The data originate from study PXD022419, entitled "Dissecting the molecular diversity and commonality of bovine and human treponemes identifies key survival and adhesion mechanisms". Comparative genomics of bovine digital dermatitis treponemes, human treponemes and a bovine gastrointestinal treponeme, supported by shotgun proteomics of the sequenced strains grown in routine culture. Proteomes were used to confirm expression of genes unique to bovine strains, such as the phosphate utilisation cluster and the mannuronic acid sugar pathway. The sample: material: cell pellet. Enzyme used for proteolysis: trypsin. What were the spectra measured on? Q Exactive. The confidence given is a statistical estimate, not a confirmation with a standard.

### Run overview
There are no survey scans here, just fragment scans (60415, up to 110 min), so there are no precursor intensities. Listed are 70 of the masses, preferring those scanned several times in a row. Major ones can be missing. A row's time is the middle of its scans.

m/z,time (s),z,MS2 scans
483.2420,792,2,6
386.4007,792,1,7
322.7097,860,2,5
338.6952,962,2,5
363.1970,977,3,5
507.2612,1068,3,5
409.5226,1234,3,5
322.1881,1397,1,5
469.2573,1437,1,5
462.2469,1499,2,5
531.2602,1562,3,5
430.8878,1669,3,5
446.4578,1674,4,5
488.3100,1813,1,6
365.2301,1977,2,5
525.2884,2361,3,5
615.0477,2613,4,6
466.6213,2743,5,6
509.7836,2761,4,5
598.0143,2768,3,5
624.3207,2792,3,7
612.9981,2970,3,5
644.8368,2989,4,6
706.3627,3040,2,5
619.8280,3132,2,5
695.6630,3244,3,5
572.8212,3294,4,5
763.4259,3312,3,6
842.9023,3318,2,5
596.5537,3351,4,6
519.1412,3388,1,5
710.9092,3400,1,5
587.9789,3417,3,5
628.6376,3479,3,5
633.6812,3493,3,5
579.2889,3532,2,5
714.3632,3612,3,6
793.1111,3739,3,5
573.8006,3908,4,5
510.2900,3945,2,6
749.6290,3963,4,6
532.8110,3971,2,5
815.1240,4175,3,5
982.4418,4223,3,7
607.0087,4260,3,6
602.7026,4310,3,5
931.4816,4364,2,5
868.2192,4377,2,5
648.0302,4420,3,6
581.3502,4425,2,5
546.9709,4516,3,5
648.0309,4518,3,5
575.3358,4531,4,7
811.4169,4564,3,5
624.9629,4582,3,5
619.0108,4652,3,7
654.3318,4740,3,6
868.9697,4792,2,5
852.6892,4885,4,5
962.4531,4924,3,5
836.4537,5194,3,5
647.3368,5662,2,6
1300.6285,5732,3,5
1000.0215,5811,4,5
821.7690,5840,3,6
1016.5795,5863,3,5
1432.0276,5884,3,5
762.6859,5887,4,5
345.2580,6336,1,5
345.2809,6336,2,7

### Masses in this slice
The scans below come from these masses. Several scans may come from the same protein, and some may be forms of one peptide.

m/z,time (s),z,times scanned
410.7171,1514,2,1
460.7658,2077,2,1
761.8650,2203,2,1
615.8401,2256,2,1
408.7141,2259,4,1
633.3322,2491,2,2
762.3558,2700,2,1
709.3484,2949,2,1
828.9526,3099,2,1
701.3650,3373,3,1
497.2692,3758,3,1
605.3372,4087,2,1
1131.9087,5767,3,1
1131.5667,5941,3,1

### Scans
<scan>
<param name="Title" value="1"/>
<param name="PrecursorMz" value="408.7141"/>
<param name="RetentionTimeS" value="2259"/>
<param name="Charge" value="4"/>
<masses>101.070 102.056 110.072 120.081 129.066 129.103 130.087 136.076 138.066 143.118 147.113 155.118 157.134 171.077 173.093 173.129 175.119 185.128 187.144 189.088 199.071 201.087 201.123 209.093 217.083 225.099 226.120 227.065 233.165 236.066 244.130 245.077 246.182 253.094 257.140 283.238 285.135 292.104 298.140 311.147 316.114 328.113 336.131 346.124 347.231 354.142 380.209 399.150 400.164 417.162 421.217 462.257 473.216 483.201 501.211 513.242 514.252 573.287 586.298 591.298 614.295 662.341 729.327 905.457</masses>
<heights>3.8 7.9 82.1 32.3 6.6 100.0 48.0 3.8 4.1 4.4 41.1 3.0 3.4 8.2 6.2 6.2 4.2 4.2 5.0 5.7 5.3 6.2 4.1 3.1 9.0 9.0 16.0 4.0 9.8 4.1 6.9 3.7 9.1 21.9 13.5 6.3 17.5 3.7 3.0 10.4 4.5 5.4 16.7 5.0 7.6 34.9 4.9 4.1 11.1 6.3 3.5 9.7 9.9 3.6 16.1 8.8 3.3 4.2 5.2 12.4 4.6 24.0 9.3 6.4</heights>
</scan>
Top hit: ITDHFIDKAEDTVK (99%)
Fragment matches: y1+ (147.113), y2+ (246.182), y3+ (347.231), y4+ (462.257), y5+ (591.298), y6+ (662.341), y8+ (905.457), b5+ (614.295), y1-H2O+ (129.103), y1-NH3+ (130.087), y5-H2O+ (573.287), a2+ (187.144), a5+ (586.298), internal AED (316.114), internal EDT-H2O (328.113), internal TDH-H2O (336.131), internal EDT (346.124), internal TDH (354.142), internal DHF (400.164), internal AEDT (417.162), internal TDHF (501.211), immonium E (102.056), immonium H (110.072), immonium F (120.081)

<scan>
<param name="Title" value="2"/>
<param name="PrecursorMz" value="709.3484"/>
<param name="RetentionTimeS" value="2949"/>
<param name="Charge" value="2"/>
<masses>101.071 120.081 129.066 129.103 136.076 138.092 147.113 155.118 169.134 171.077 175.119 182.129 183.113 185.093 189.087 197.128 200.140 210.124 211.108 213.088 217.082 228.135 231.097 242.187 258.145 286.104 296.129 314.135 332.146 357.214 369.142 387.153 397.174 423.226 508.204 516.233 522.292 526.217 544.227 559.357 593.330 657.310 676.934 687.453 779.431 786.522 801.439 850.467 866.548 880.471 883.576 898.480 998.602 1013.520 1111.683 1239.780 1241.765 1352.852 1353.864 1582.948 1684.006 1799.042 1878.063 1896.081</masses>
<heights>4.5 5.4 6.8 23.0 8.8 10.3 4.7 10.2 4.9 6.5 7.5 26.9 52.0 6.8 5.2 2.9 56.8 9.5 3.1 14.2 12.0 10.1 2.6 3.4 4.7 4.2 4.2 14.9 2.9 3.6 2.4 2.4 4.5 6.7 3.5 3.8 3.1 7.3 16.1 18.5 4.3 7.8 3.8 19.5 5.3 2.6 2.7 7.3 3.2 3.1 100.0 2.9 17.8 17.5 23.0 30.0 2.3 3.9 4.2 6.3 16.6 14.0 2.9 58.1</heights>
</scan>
Top hit: TDSTYASVAVFEK (90%)
Fragment matches: y1+ (147.113), y3+ (423.226), y4+ (522.292), y5+ (593.330), y7+ (779.431), y8+ (850.467), b2+ (217.082), y1-H2O+ (129.103), y2-H2O+ (258.145), b3-H2O+ (286.104), b4-H2O+ (387.153), a2+ (189.087), immonium F (120.081), immonium Y (136.076)
Likely also present: QVPDTTEIKLDPVKGTLIR, 3+, precursor 708.41. Ions: y1+ (175.119), b2+ (228.135), y5+ (559.357), y6+ (687.453), y7+ (786.522), y8+ (883.576), y9+ (998.602), y10+ (1111.683), y11+ (1239.780), y14+ (1582.948), y15+ (1684.006), y16+ (1799.042), y17+ (1896.081)

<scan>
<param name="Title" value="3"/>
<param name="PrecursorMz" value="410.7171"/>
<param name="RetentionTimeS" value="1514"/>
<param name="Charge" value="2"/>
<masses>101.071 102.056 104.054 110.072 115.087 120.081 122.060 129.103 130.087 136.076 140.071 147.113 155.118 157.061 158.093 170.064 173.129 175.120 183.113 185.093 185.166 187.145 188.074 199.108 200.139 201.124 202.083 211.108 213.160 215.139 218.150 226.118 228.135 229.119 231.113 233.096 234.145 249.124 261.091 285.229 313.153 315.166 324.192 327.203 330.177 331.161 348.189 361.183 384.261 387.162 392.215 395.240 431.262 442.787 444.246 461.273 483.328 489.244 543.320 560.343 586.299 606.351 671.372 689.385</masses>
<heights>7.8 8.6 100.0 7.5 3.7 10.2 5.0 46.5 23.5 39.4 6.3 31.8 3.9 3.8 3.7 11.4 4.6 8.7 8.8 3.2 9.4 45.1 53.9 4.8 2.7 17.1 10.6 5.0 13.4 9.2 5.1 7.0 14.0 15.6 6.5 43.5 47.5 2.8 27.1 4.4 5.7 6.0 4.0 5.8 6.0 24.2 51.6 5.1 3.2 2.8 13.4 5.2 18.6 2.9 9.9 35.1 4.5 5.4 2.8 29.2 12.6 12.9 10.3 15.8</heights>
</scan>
Top hit: MEVLNSK (99%)
Fragment matches: y1+ (147.113), y2+ (234.145), y3+ (348.189), y4+ (461.273), y5+ (560.343), y6+ (689.385), b2+ (261.091), y1-H2O+ (129.103), y1-NH3+ (130.087), y3-H2O+ (330.177), y3-NH3+ (331.161), y4-NH3+ (444.246), y5-NH3+ (543.320), y6-H2O+ (671.372), a2+ (233.096), internal VL-CO (185.166), internal EV-CO (201.124), internal NS (202.083), internal EV-H2O (211.108), internal VL (213.160), internal LN (228.135), internal EV (229.119), internal LNS (315.166), internal VLN (327.203), immonium E (102.056), immonium M (104.054)
Likely also present: KAIAVYPQGER, 3+, precursor 411.23. Ions: y1+ (175.120), b2+ (200.139), y3+ (361.183), b4+ (384.261), b5+ (483.328), y4+ (489.244), y5+ (586.299)

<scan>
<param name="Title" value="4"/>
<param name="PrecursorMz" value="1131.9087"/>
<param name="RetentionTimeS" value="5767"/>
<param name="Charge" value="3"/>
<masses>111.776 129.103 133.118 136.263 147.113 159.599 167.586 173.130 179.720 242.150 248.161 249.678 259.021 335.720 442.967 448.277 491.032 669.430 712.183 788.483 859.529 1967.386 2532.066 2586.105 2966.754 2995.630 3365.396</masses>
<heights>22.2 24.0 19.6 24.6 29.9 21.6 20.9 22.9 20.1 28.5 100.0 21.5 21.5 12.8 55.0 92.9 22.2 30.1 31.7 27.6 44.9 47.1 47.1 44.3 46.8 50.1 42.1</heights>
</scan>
Top hit: QLNGSIENQATNVAESSSSIEQM[+15.9949]VANILSITK picked at isotope +1 (50%) or another sequence or form (50%)
Fragment matches: y1+ (147.113), y2+ (248.161), y4+ (448.277), y7+ (788.483), y8+ (859.529), b2+ (242.150), y1-H2O+ (129.103)

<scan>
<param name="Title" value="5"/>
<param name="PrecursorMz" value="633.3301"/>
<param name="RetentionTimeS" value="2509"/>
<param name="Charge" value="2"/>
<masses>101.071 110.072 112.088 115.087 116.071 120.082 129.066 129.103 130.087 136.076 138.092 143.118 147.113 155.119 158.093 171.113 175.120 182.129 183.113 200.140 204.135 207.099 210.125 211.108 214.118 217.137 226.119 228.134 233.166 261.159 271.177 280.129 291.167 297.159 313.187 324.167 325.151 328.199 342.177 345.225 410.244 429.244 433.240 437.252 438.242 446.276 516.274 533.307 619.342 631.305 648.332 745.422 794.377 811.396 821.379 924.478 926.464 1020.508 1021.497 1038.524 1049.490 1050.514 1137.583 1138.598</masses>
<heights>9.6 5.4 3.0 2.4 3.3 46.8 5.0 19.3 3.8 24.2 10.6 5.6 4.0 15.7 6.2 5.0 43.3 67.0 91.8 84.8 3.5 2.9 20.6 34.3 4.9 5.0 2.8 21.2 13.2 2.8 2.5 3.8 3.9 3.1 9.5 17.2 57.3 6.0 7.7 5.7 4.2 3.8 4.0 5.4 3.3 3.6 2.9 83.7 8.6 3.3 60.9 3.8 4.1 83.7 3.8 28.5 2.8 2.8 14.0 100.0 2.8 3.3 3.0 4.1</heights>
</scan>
Top hit: QVNLYDSTGIR (99%)
Fragment matches: y1+ (175.120), y3+ (345.225), y4+ (446.276), y5+ (533.307), y6+ (648.332), y7+ (811.396), y8+ (924.478), y9+ (1038.524), y10+ (1137.583), b2+ (228.134), b3+ (342.177), y1-NH3+ (158.093), y2-NH3+ (271.177), y3-NH3+ (328.199), y4-NH3+ (429.244), y5-NH3+ (516.274), y6-NH3+ (631.305), y7-NH3+ (794.377), y9-H2O+ (1020.508), y9-NH3+ (1021.497), b2-H2O+ (210.125), b2-NH3+ (211.108), b3-H2O+ (324.167), b3-NH3+ (325.151), b4-H2O+ (437.252), b4-NH3+ (438.242), a1+ (101.071), a2+ (200.140), internal GI-CO (143.118), internal GI (171.113), internal VN (214.118), immonium R-NH3 (112.088), immonium Y (136.076)

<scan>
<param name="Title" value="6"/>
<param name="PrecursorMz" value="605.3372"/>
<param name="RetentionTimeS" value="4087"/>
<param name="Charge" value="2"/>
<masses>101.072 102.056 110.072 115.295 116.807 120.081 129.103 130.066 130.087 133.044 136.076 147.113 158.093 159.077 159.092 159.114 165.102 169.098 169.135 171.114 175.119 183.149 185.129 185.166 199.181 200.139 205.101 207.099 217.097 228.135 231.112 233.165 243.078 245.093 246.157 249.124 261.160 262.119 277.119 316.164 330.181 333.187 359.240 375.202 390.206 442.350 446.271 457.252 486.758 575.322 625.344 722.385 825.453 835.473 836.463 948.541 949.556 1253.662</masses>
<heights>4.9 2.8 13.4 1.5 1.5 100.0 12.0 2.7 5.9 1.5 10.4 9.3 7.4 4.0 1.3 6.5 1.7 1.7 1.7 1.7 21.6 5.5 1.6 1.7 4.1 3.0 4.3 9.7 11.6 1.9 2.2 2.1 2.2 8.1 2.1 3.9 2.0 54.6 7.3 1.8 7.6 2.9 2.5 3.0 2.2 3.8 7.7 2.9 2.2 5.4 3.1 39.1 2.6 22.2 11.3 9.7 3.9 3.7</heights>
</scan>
Top hit: FNIIFELSAR (99%)
Fragment matches: y1+ (175.119), y2+ (246.157), y3+ (333.187), y4+ (446.271), y5+ (575.322), y6+ (722.385), y7+ (835.473), y8+ (948.541), b2+ (262.119), b3+ (375.202), y1-NH3+ (158.093), y3-NH3+ (316.164), b2-NH3+ (245.093), internal SA (159.077), internal NI-CO (200.139), internal NI (228.135), internal IF-CO (233.165), internal FE-CO (249.124), internal IF (261.160), internal FE (277.119), internal IFE (390.206), immonium E (102.056), immonium F (120.081)

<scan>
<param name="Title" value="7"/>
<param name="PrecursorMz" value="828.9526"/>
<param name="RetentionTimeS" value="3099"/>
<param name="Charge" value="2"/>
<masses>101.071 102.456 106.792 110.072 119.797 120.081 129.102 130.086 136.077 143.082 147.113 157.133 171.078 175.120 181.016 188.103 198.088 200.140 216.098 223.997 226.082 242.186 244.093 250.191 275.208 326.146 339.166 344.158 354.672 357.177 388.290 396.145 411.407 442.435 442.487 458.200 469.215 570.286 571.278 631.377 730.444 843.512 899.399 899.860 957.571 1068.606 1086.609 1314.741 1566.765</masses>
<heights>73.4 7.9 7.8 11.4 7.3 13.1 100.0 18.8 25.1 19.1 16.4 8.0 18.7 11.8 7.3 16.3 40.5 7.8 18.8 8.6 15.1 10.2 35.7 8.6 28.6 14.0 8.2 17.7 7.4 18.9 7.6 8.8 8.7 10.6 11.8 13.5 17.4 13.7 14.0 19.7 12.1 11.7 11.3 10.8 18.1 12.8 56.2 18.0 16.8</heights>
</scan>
Top hit: NTQNIENLVNELKK (99%)
Fragment matches: y1+ (147.113), y2+ (275.208), y3+ (388.290), y5+ (631.377), y6+ (730.444), y8+ (957.571), y9+ (1086.609), b2+ (216.098), b3+ (344.158), b4+ (458.200), b5+ (571.278), y1-H2O+ (129.102), y1-NH3+ (130.086), y9-H2O+ (1068.606), b2-H2O+ (198.088), b3-H2O+ (326.146), a2+ (188.103), internal NIE-H2O (339.166), internal NIE (357.177), immonium Q (101.071)

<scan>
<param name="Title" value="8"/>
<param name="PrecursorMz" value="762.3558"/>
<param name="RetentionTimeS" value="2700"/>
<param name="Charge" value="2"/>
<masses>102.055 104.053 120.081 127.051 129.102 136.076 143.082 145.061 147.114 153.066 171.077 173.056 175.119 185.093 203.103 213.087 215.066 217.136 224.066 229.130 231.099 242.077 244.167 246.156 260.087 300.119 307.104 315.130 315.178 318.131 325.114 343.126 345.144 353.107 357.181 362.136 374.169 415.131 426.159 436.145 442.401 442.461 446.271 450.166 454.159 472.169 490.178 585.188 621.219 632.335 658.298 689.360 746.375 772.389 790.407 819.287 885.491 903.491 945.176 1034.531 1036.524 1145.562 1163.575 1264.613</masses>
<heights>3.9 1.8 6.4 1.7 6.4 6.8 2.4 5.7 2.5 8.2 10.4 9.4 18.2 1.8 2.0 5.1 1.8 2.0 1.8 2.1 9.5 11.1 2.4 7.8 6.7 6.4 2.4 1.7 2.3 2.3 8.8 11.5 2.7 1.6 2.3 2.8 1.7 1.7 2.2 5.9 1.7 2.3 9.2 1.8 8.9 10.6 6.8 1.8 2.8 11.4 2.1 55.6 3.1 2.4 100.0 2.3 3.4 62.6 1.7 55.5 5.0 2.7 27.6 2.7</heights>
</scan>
Top hit: N[+0.9840]GSTEMLTGGETVAR (98%)
Fragment matches: y1+ (175.119), y2+ (246.156), y4+ (446.271), y6+ (632.335), y7+ (689.360), y8+ (790.407), y9+ (903.491), y10+ (1034.531), y11+ (1163.575), y12+ (1264.613), b2+ (173.056), b3+ (260.087), b5+ (490.178), b6+ (621.219), y2-NH3+ (229.130), y8-H2O+ (772.389), y11-H2O+ (1145.562), b3-H2O+ (242.077), b4-H2O+ (343.126), b5-H2O+ (472.169), a2+ (145.061), internal TE-CO (203.103), internal TE-H2O (213.087), internal TE (231.099), internal STE-H2O (300.119), internal STE (318.131), internal TEM (362.136), immonium E (102.055), immonium M (104.053)

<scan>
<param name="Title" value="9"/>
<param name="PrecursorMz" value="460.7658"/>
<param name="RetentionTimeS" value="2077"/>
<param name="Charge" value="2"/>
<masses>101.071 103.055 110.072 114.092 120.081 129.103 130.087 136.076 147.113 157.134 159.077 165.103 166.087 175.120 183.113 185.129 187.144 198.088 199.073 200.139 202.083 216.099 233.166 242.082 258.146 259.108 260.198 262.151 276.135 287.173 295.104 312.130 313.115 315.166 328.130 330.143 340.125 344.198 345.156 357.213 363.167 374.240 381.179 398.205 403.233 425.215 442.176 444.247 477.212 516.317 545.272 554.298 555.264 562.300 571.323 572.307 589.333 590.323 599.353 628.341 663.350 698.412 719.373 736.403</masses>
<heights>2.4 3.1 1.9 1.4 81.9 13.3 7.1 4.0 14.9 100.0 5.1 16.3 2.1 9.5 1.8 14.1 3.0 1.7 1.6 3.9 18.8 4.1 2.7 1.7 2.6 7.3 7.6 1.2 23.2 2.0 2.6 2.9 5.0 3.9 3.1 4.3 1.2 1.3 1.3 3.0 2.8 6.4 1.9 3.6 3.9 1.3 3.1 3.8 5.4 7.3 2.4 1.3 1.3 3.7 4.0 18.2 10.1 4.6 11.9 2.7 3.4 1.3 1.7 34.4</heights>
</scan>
Top hit: AIFQSNIK (85%) or another sequence or form (15%)
Fragment matches: y1+ (147.113), y2+ (260.198), y3+ (374.240), y5+ (589.333), y6+ (736.403), b2+ (185.129), y1-H2O+ (129.103), y1-NH3+ (130.087), y3-NH3+ (357.213), y4-NH3+ (444.247), y5-H2O+ (571.323), y5-NH3+ (572.307), y6-NH3+ (719.373), a2+ (157.134), internal QS-H2O (198.088), internal SN (202.083), internal QS (216.099), internal FQ (276.135), internal QSN-H2O (312.130), internal SNI (315.166), internal QSN (330.143), internal FQS-H2O (345.156), internal FQS (363.167), internal FQSN (477.212), immonium Q (101.071), immonium F (120.081)

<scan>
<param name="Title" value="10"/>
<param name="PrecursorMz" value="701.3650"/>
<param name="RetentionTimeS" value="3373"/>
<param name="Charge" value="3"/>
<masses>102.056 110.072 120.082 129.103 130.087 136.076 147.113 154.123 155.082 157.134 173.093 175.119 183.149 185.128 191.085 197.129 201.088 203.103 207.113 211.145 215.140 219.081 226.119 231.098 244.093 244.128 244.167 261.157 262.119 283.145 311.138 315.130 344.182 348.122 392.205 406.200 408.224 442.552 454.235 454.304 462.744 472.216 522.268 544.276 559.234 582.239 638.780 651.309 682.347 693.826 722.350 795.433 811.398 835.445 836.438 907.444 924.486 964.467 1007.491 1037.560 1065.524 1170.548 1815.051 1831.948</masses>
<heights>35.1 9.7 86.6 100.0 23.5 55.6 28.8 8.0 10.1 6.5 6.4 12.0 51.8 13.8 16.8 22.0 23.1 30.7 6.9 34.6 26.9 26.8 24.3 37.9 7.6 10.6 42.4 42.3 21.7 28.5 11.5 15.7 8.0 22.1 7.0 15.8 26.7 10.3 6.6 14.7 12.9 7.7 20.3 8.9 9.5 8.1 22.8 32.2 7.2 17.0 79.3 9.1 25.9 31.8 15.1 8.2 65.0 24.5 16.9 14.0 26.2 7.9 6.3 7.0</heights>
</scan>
Top hit: LPIKNNDEITELAENFNK (99%)
Fragment matches: y1+ (147.113), y2+ (261.157), y3+ (408.224), y4+ (522.268), y5+ (651.309), y6+ (722.350), y7+ (835.445), y8+ (964.467), y9+ (1065.524), b2+ (211.145), b7+ (795.433), b8+ (924.486), b8++ (462.744), b9+ (1037.560), y1-H2O+ (129.103), y1-NH3+ (130.087), y2-NH3+ (244.128), b8-NH3+ (907.444), b8-NH3++ (454.235), b12-NH3++ (682.347), a2+ (183.149), internal LA-CO (157.134), internal AE-CO (173.093), internal LA (185.128), internal IT-H2O (197.129), internal AE (201.088), internal TE-CO (203.103), internal IT (215.140), internal TE (231.098), internal EN (244.093), internal NF (262.119), internal AEN (315.130), internal EIT (344.182), internal KNND (472.216), immonium E (102.056), immonium F (120.082)

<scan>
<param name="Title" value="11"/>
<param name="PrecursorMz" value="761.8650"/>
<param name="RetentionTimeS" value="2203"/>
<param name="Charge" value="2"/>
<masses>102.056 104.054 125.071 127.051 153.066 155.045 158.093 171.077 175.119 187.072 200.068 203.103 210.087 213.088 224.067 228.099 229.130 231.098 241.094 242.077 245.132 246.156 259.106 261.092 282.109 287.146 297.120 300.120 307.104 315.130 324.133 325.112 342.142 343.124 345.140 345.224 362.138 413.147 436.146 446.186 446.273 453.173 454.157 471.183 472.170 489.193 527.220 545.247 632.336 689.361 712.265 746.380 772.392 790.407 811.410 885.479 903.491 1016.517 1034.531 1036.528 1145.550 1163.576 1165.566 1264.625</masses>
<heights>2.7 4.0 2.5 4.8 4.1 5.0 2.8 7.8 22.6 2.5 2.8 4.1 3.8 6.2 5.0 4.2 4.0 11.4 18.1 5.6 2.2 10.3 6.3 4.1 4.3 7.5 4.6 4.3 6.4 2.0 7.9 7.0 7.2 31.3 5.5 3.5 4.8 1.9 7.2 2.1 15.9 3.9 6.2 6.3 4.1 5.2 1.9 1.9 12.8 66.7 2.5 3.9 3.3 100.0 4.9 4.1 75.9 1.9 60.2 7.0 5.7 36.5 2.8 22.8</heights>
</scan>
Relative to scan 8, the neutral mass is about 0.98 Da lighter. The peaks in common include scan 8's y4+, y6+, y7+, y8+, y9+, y10+, y11+ and y12+. Shifted by that mass: that scan's b3+ to 259.106, b5+ to 489.193.
Top hit: NGSTEMLTGGETVAR (99%)
Fragment matches: y1+ (175.119), y2+ (246.156), y3+ (345.224), y4+ (446.273), y6+ (632.336), y7+ (689.361), y8+ (790.407), y9+ (903.491), y10+ (1034.531), y11+ (1163.576), y12+ (1264.625), b3+ (259.106), b5+ (489.193), y1-NH3+ (158.093), y2-NH3+ (229.130), y8-H2O+ (772.392), y9-H2O+ (885.479), y10-H2O+ (1016.517), b2-NH3+ (155.045), b3-H2O+ (241.094), b3-NH3+ (242.077), b4-H2O+ (342.142), b4-NH3+ (343.124), b5-H2O+ (471.183), b5-NH3+ (472.170), internal GE (187.072), internal TE-CO (203.103), internal TE-H2O (213.088), internal TE (231.098), internal ML (245.132), internal EM (261.092), internal TGGE (345.140), internal TEM (362.138), immonium E (102.056), immonium M (104.054)

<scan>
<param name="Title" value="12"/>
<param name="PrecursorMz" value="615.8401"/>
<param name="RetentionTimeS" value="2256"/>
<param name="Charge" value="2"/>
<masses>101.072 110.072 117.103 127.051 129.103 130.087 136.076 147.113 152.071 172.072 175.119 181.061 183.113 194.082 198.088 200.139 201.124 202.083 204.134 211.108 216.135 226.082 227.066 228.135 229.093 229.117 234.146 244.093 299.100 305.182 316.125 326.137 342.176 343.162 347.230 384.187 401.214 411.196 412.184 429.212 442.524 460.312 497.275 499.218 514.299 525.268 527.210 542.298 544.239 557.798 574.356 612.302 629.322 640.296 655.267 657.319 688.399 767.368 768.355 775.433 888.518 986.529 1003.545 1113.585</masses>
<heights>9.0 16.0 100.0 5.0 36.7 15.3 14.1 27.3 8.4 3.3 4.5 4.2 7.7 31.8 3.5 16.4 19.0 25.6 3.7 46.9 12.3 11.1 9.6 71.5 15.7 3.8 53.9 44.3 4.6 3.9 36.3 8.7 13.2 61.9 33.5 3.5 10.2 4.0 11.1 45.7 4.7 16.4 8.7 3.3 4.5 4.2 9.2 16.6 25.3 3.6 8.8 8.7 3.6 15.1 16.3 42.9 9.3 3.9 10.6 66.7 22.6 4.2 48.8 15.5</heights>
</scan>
Top hit: VQDISNNLISK (99%)
Fragment matches: y1+ (147.113), y2+ (234.146), y3+ (347.230), y4+ (460.312), y5+ (574.356), y6+ (688.399), y7+ (775.433), y8+ (888.518), y9+ (1003.545), b2+ (228.135), b3+ (343.162), b6+ (657.319), y1-H2O+ (129.103), y1-NH3+ (130.087), y2-H2O+ (216.135), y10-H2O+ (1113.585), y10-NH3++ (557.798), b2-NH3+ (211.108), b3-NH3+ (326.137), b5-H2O+ (525.268), b6-NH3+ (640.296), a2+ (200.139), internal IS-H2O (183.113), internal IS (201.124), internal SN (202.083), internal NN (229.093), internal DI (229.117), internal QD (244.093), internal SNN (316.125), internal NNL (342.176), internal ISNN (429.212), immonium Q (101.072)

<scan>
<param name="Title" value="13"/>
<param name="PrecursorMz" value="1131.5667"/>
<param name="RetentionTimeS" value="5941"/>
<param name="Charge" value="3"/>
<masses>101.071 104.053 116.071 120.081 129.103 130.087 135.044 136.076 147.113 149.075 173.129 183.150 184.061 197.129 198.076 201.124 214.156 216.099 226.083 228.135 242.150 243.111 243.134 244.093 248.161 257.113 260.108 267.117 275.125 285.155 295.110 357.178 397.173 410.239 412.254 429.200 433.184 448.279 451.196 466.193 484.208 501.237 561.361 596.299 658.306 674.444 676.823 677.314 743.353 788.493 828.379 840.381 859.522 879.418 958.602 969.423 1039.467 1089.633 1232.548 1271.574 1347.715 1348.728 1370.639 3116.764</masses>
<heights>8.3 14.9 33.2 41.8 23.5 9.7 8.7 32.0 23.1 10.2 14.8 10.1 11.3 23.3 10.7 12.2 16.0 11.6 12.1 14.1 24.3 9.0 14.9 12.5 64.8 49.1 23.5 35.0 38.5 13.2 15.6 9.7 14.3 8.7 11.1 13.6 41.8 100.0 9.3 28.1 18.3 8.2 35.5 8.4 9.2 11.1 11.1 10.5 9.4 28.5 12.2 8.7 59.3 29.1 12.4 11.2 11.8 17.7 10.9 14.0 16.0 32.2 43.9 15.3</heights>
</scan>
Top hit: QLNGSIENQATNVAESSSSIEQM[+15.9949]VANILSITK (90%)
Fragment matches: y1+ (147.113), y2+ (248.161), y4+ (448.279), y5+ (561.361), y6+ (674.444), y7+ (788.493), y8+ (859.522), y9+ (958.602), b2+ (242.150), y1-H2O+ (129.103), y1-NH3+ (130.087), y2-NH3++ (116.071), b6-NH3+ (596.299), a1+ (101.071), a2+ (214.156), internal LNG (285.155), internal IEN (357.178), internal ANIL (412.254), immonium M (104.053)

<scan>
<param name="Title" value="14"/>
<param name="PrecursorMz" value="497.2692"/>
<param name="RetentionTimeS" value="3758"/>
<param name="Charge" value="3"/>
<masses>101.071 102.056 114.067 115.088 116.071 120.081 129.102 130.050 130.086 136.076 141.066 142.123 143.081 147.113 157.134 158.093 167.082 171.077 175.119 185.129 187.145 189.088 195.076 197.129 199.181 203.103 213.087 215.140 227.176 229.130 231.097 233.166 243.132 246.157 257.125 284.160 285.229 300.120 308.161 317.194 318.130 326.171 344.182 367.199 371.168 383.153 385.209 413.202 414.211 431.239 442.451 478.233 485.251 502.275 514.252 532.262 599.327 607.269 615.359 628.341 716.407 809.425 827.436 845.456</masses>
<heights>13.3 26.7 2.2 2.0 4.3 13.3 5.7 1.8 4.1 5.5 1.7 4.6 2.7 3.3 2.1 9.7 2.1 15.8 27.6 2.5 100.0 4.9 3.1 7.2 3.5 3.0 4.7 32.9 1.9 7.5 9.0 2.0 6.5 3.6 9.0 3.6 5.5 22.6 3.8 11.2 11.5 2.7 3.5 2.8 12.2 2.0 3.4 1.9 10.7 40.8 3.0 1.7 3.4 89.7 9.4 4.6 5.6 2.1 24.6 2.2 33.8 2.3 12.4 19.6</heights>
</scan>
Top hit: TLSTEIETLANAAR (99%)
Fragment matches: y1+ (175.119), y2+ (246.157), y3+ (317.194), y4+ (431.239), y5+ (502.275), y6+ (615.359), y7+ (716.407), y8+ (845.456), b2+ (215.140), b5+ (532.262), y1-NH3+ (158.093), y2-NH3+ (229.130), y4-NH3+ (414.211), y5-NH3+ (485.251), y8-H2O+ (827.436), b2-H2O+ (197.129), b3-H2O+ (284.160), b4-H2O+ (385.209), b5-H2O+ (514.252), a2+ (187.145), internal AA-CO (115.088), internal AA (143.081), internal LA-CO (157.134), internal ST-H2O (171.077), internal LA (185.129), internal ST (189.088), internal TE-CO (203.103), internal TE-H2O (213.087), internal TE (231.097), internal EI (243.132), internal ANA (257.125), internal STE-H2O (300.120), internal STE (318.130), internal TEI-H2O (326.171), internal TEI (344.182), immonium E (102.056)

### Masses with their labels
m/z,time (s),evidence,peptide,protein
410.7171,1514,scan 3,MEVLNSK,HAMP domain-containing protein (A0AAE6M7A9)
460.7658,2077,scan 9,AIFQSNIK,HAMP domain-containing protein (A0AAE6M7A9)
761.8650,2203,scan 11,NGSTEMLTGGETVAR,HAMP domain-containing protein (A0AAE6M7A9)
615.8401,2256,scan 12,VQDISNNLISK,HAMP domain-containing protein (A0AAE6M7A9)
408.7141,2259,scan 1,ITDHFIDKAEDTVK,HAMP domain-containing protein (A0AAE6M7A9)
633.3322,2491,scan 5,QVNLYDSTGIR,HAMP domain-containing protein (A0AAE6M7A9)
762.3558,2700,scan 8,N[+0.9840]GSTEMLTGGETVAR,HAMP domain-containing protein (A0AAE6M7A9)
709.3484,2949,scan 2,TDSTYASVAVFEK,HAMP domain-containing protein (A0AAE6M7A9)
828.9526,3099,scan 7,NTQNIENLVNELKK,HAMP domain-containing protein (A0AAE6M7A9)
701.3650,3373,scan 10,LPIKNNDEITELAENFNK,HAMP domain-containing protein (A0AAE6M7A9)
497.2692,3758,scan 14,TLSTEIETLANAAR,HAMP domain-containing protein (A0AAE6M7A9)
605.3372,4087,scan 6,FNIIFELSAR,HAMP domain-containing protein (A0AAE6M7A9)
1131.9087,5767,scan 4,QLNGSIENQATNVAESSSSIEQM[+15.9949]VANILSITK picked at isotope +1 (uncertain),"HAMP domain-containing protein (A0AAE6M7A9), if the peptide is right"
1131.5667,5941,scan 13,QLNGSIENQATNVAESSSSIEQM[+15.9949]VANILSITK,HAMP domain-containing protein (A0AAE6M7A9)

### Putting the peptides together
- Scans 1, 2, 3, 5, 6, 7, 8, 9, 10, 11, 12, 13 and 14: 12 peptides of HAMP domain-containing protein (FUT82_05875, A0AAE6M7A9, Treponema phagedenis). These scans cover residues 52-65, 98-123, 235-247, 348-365, 439-470, 572-585, 591-611, 638-652 and 692-705 of its 708 residues. Scan 4 may belong here too.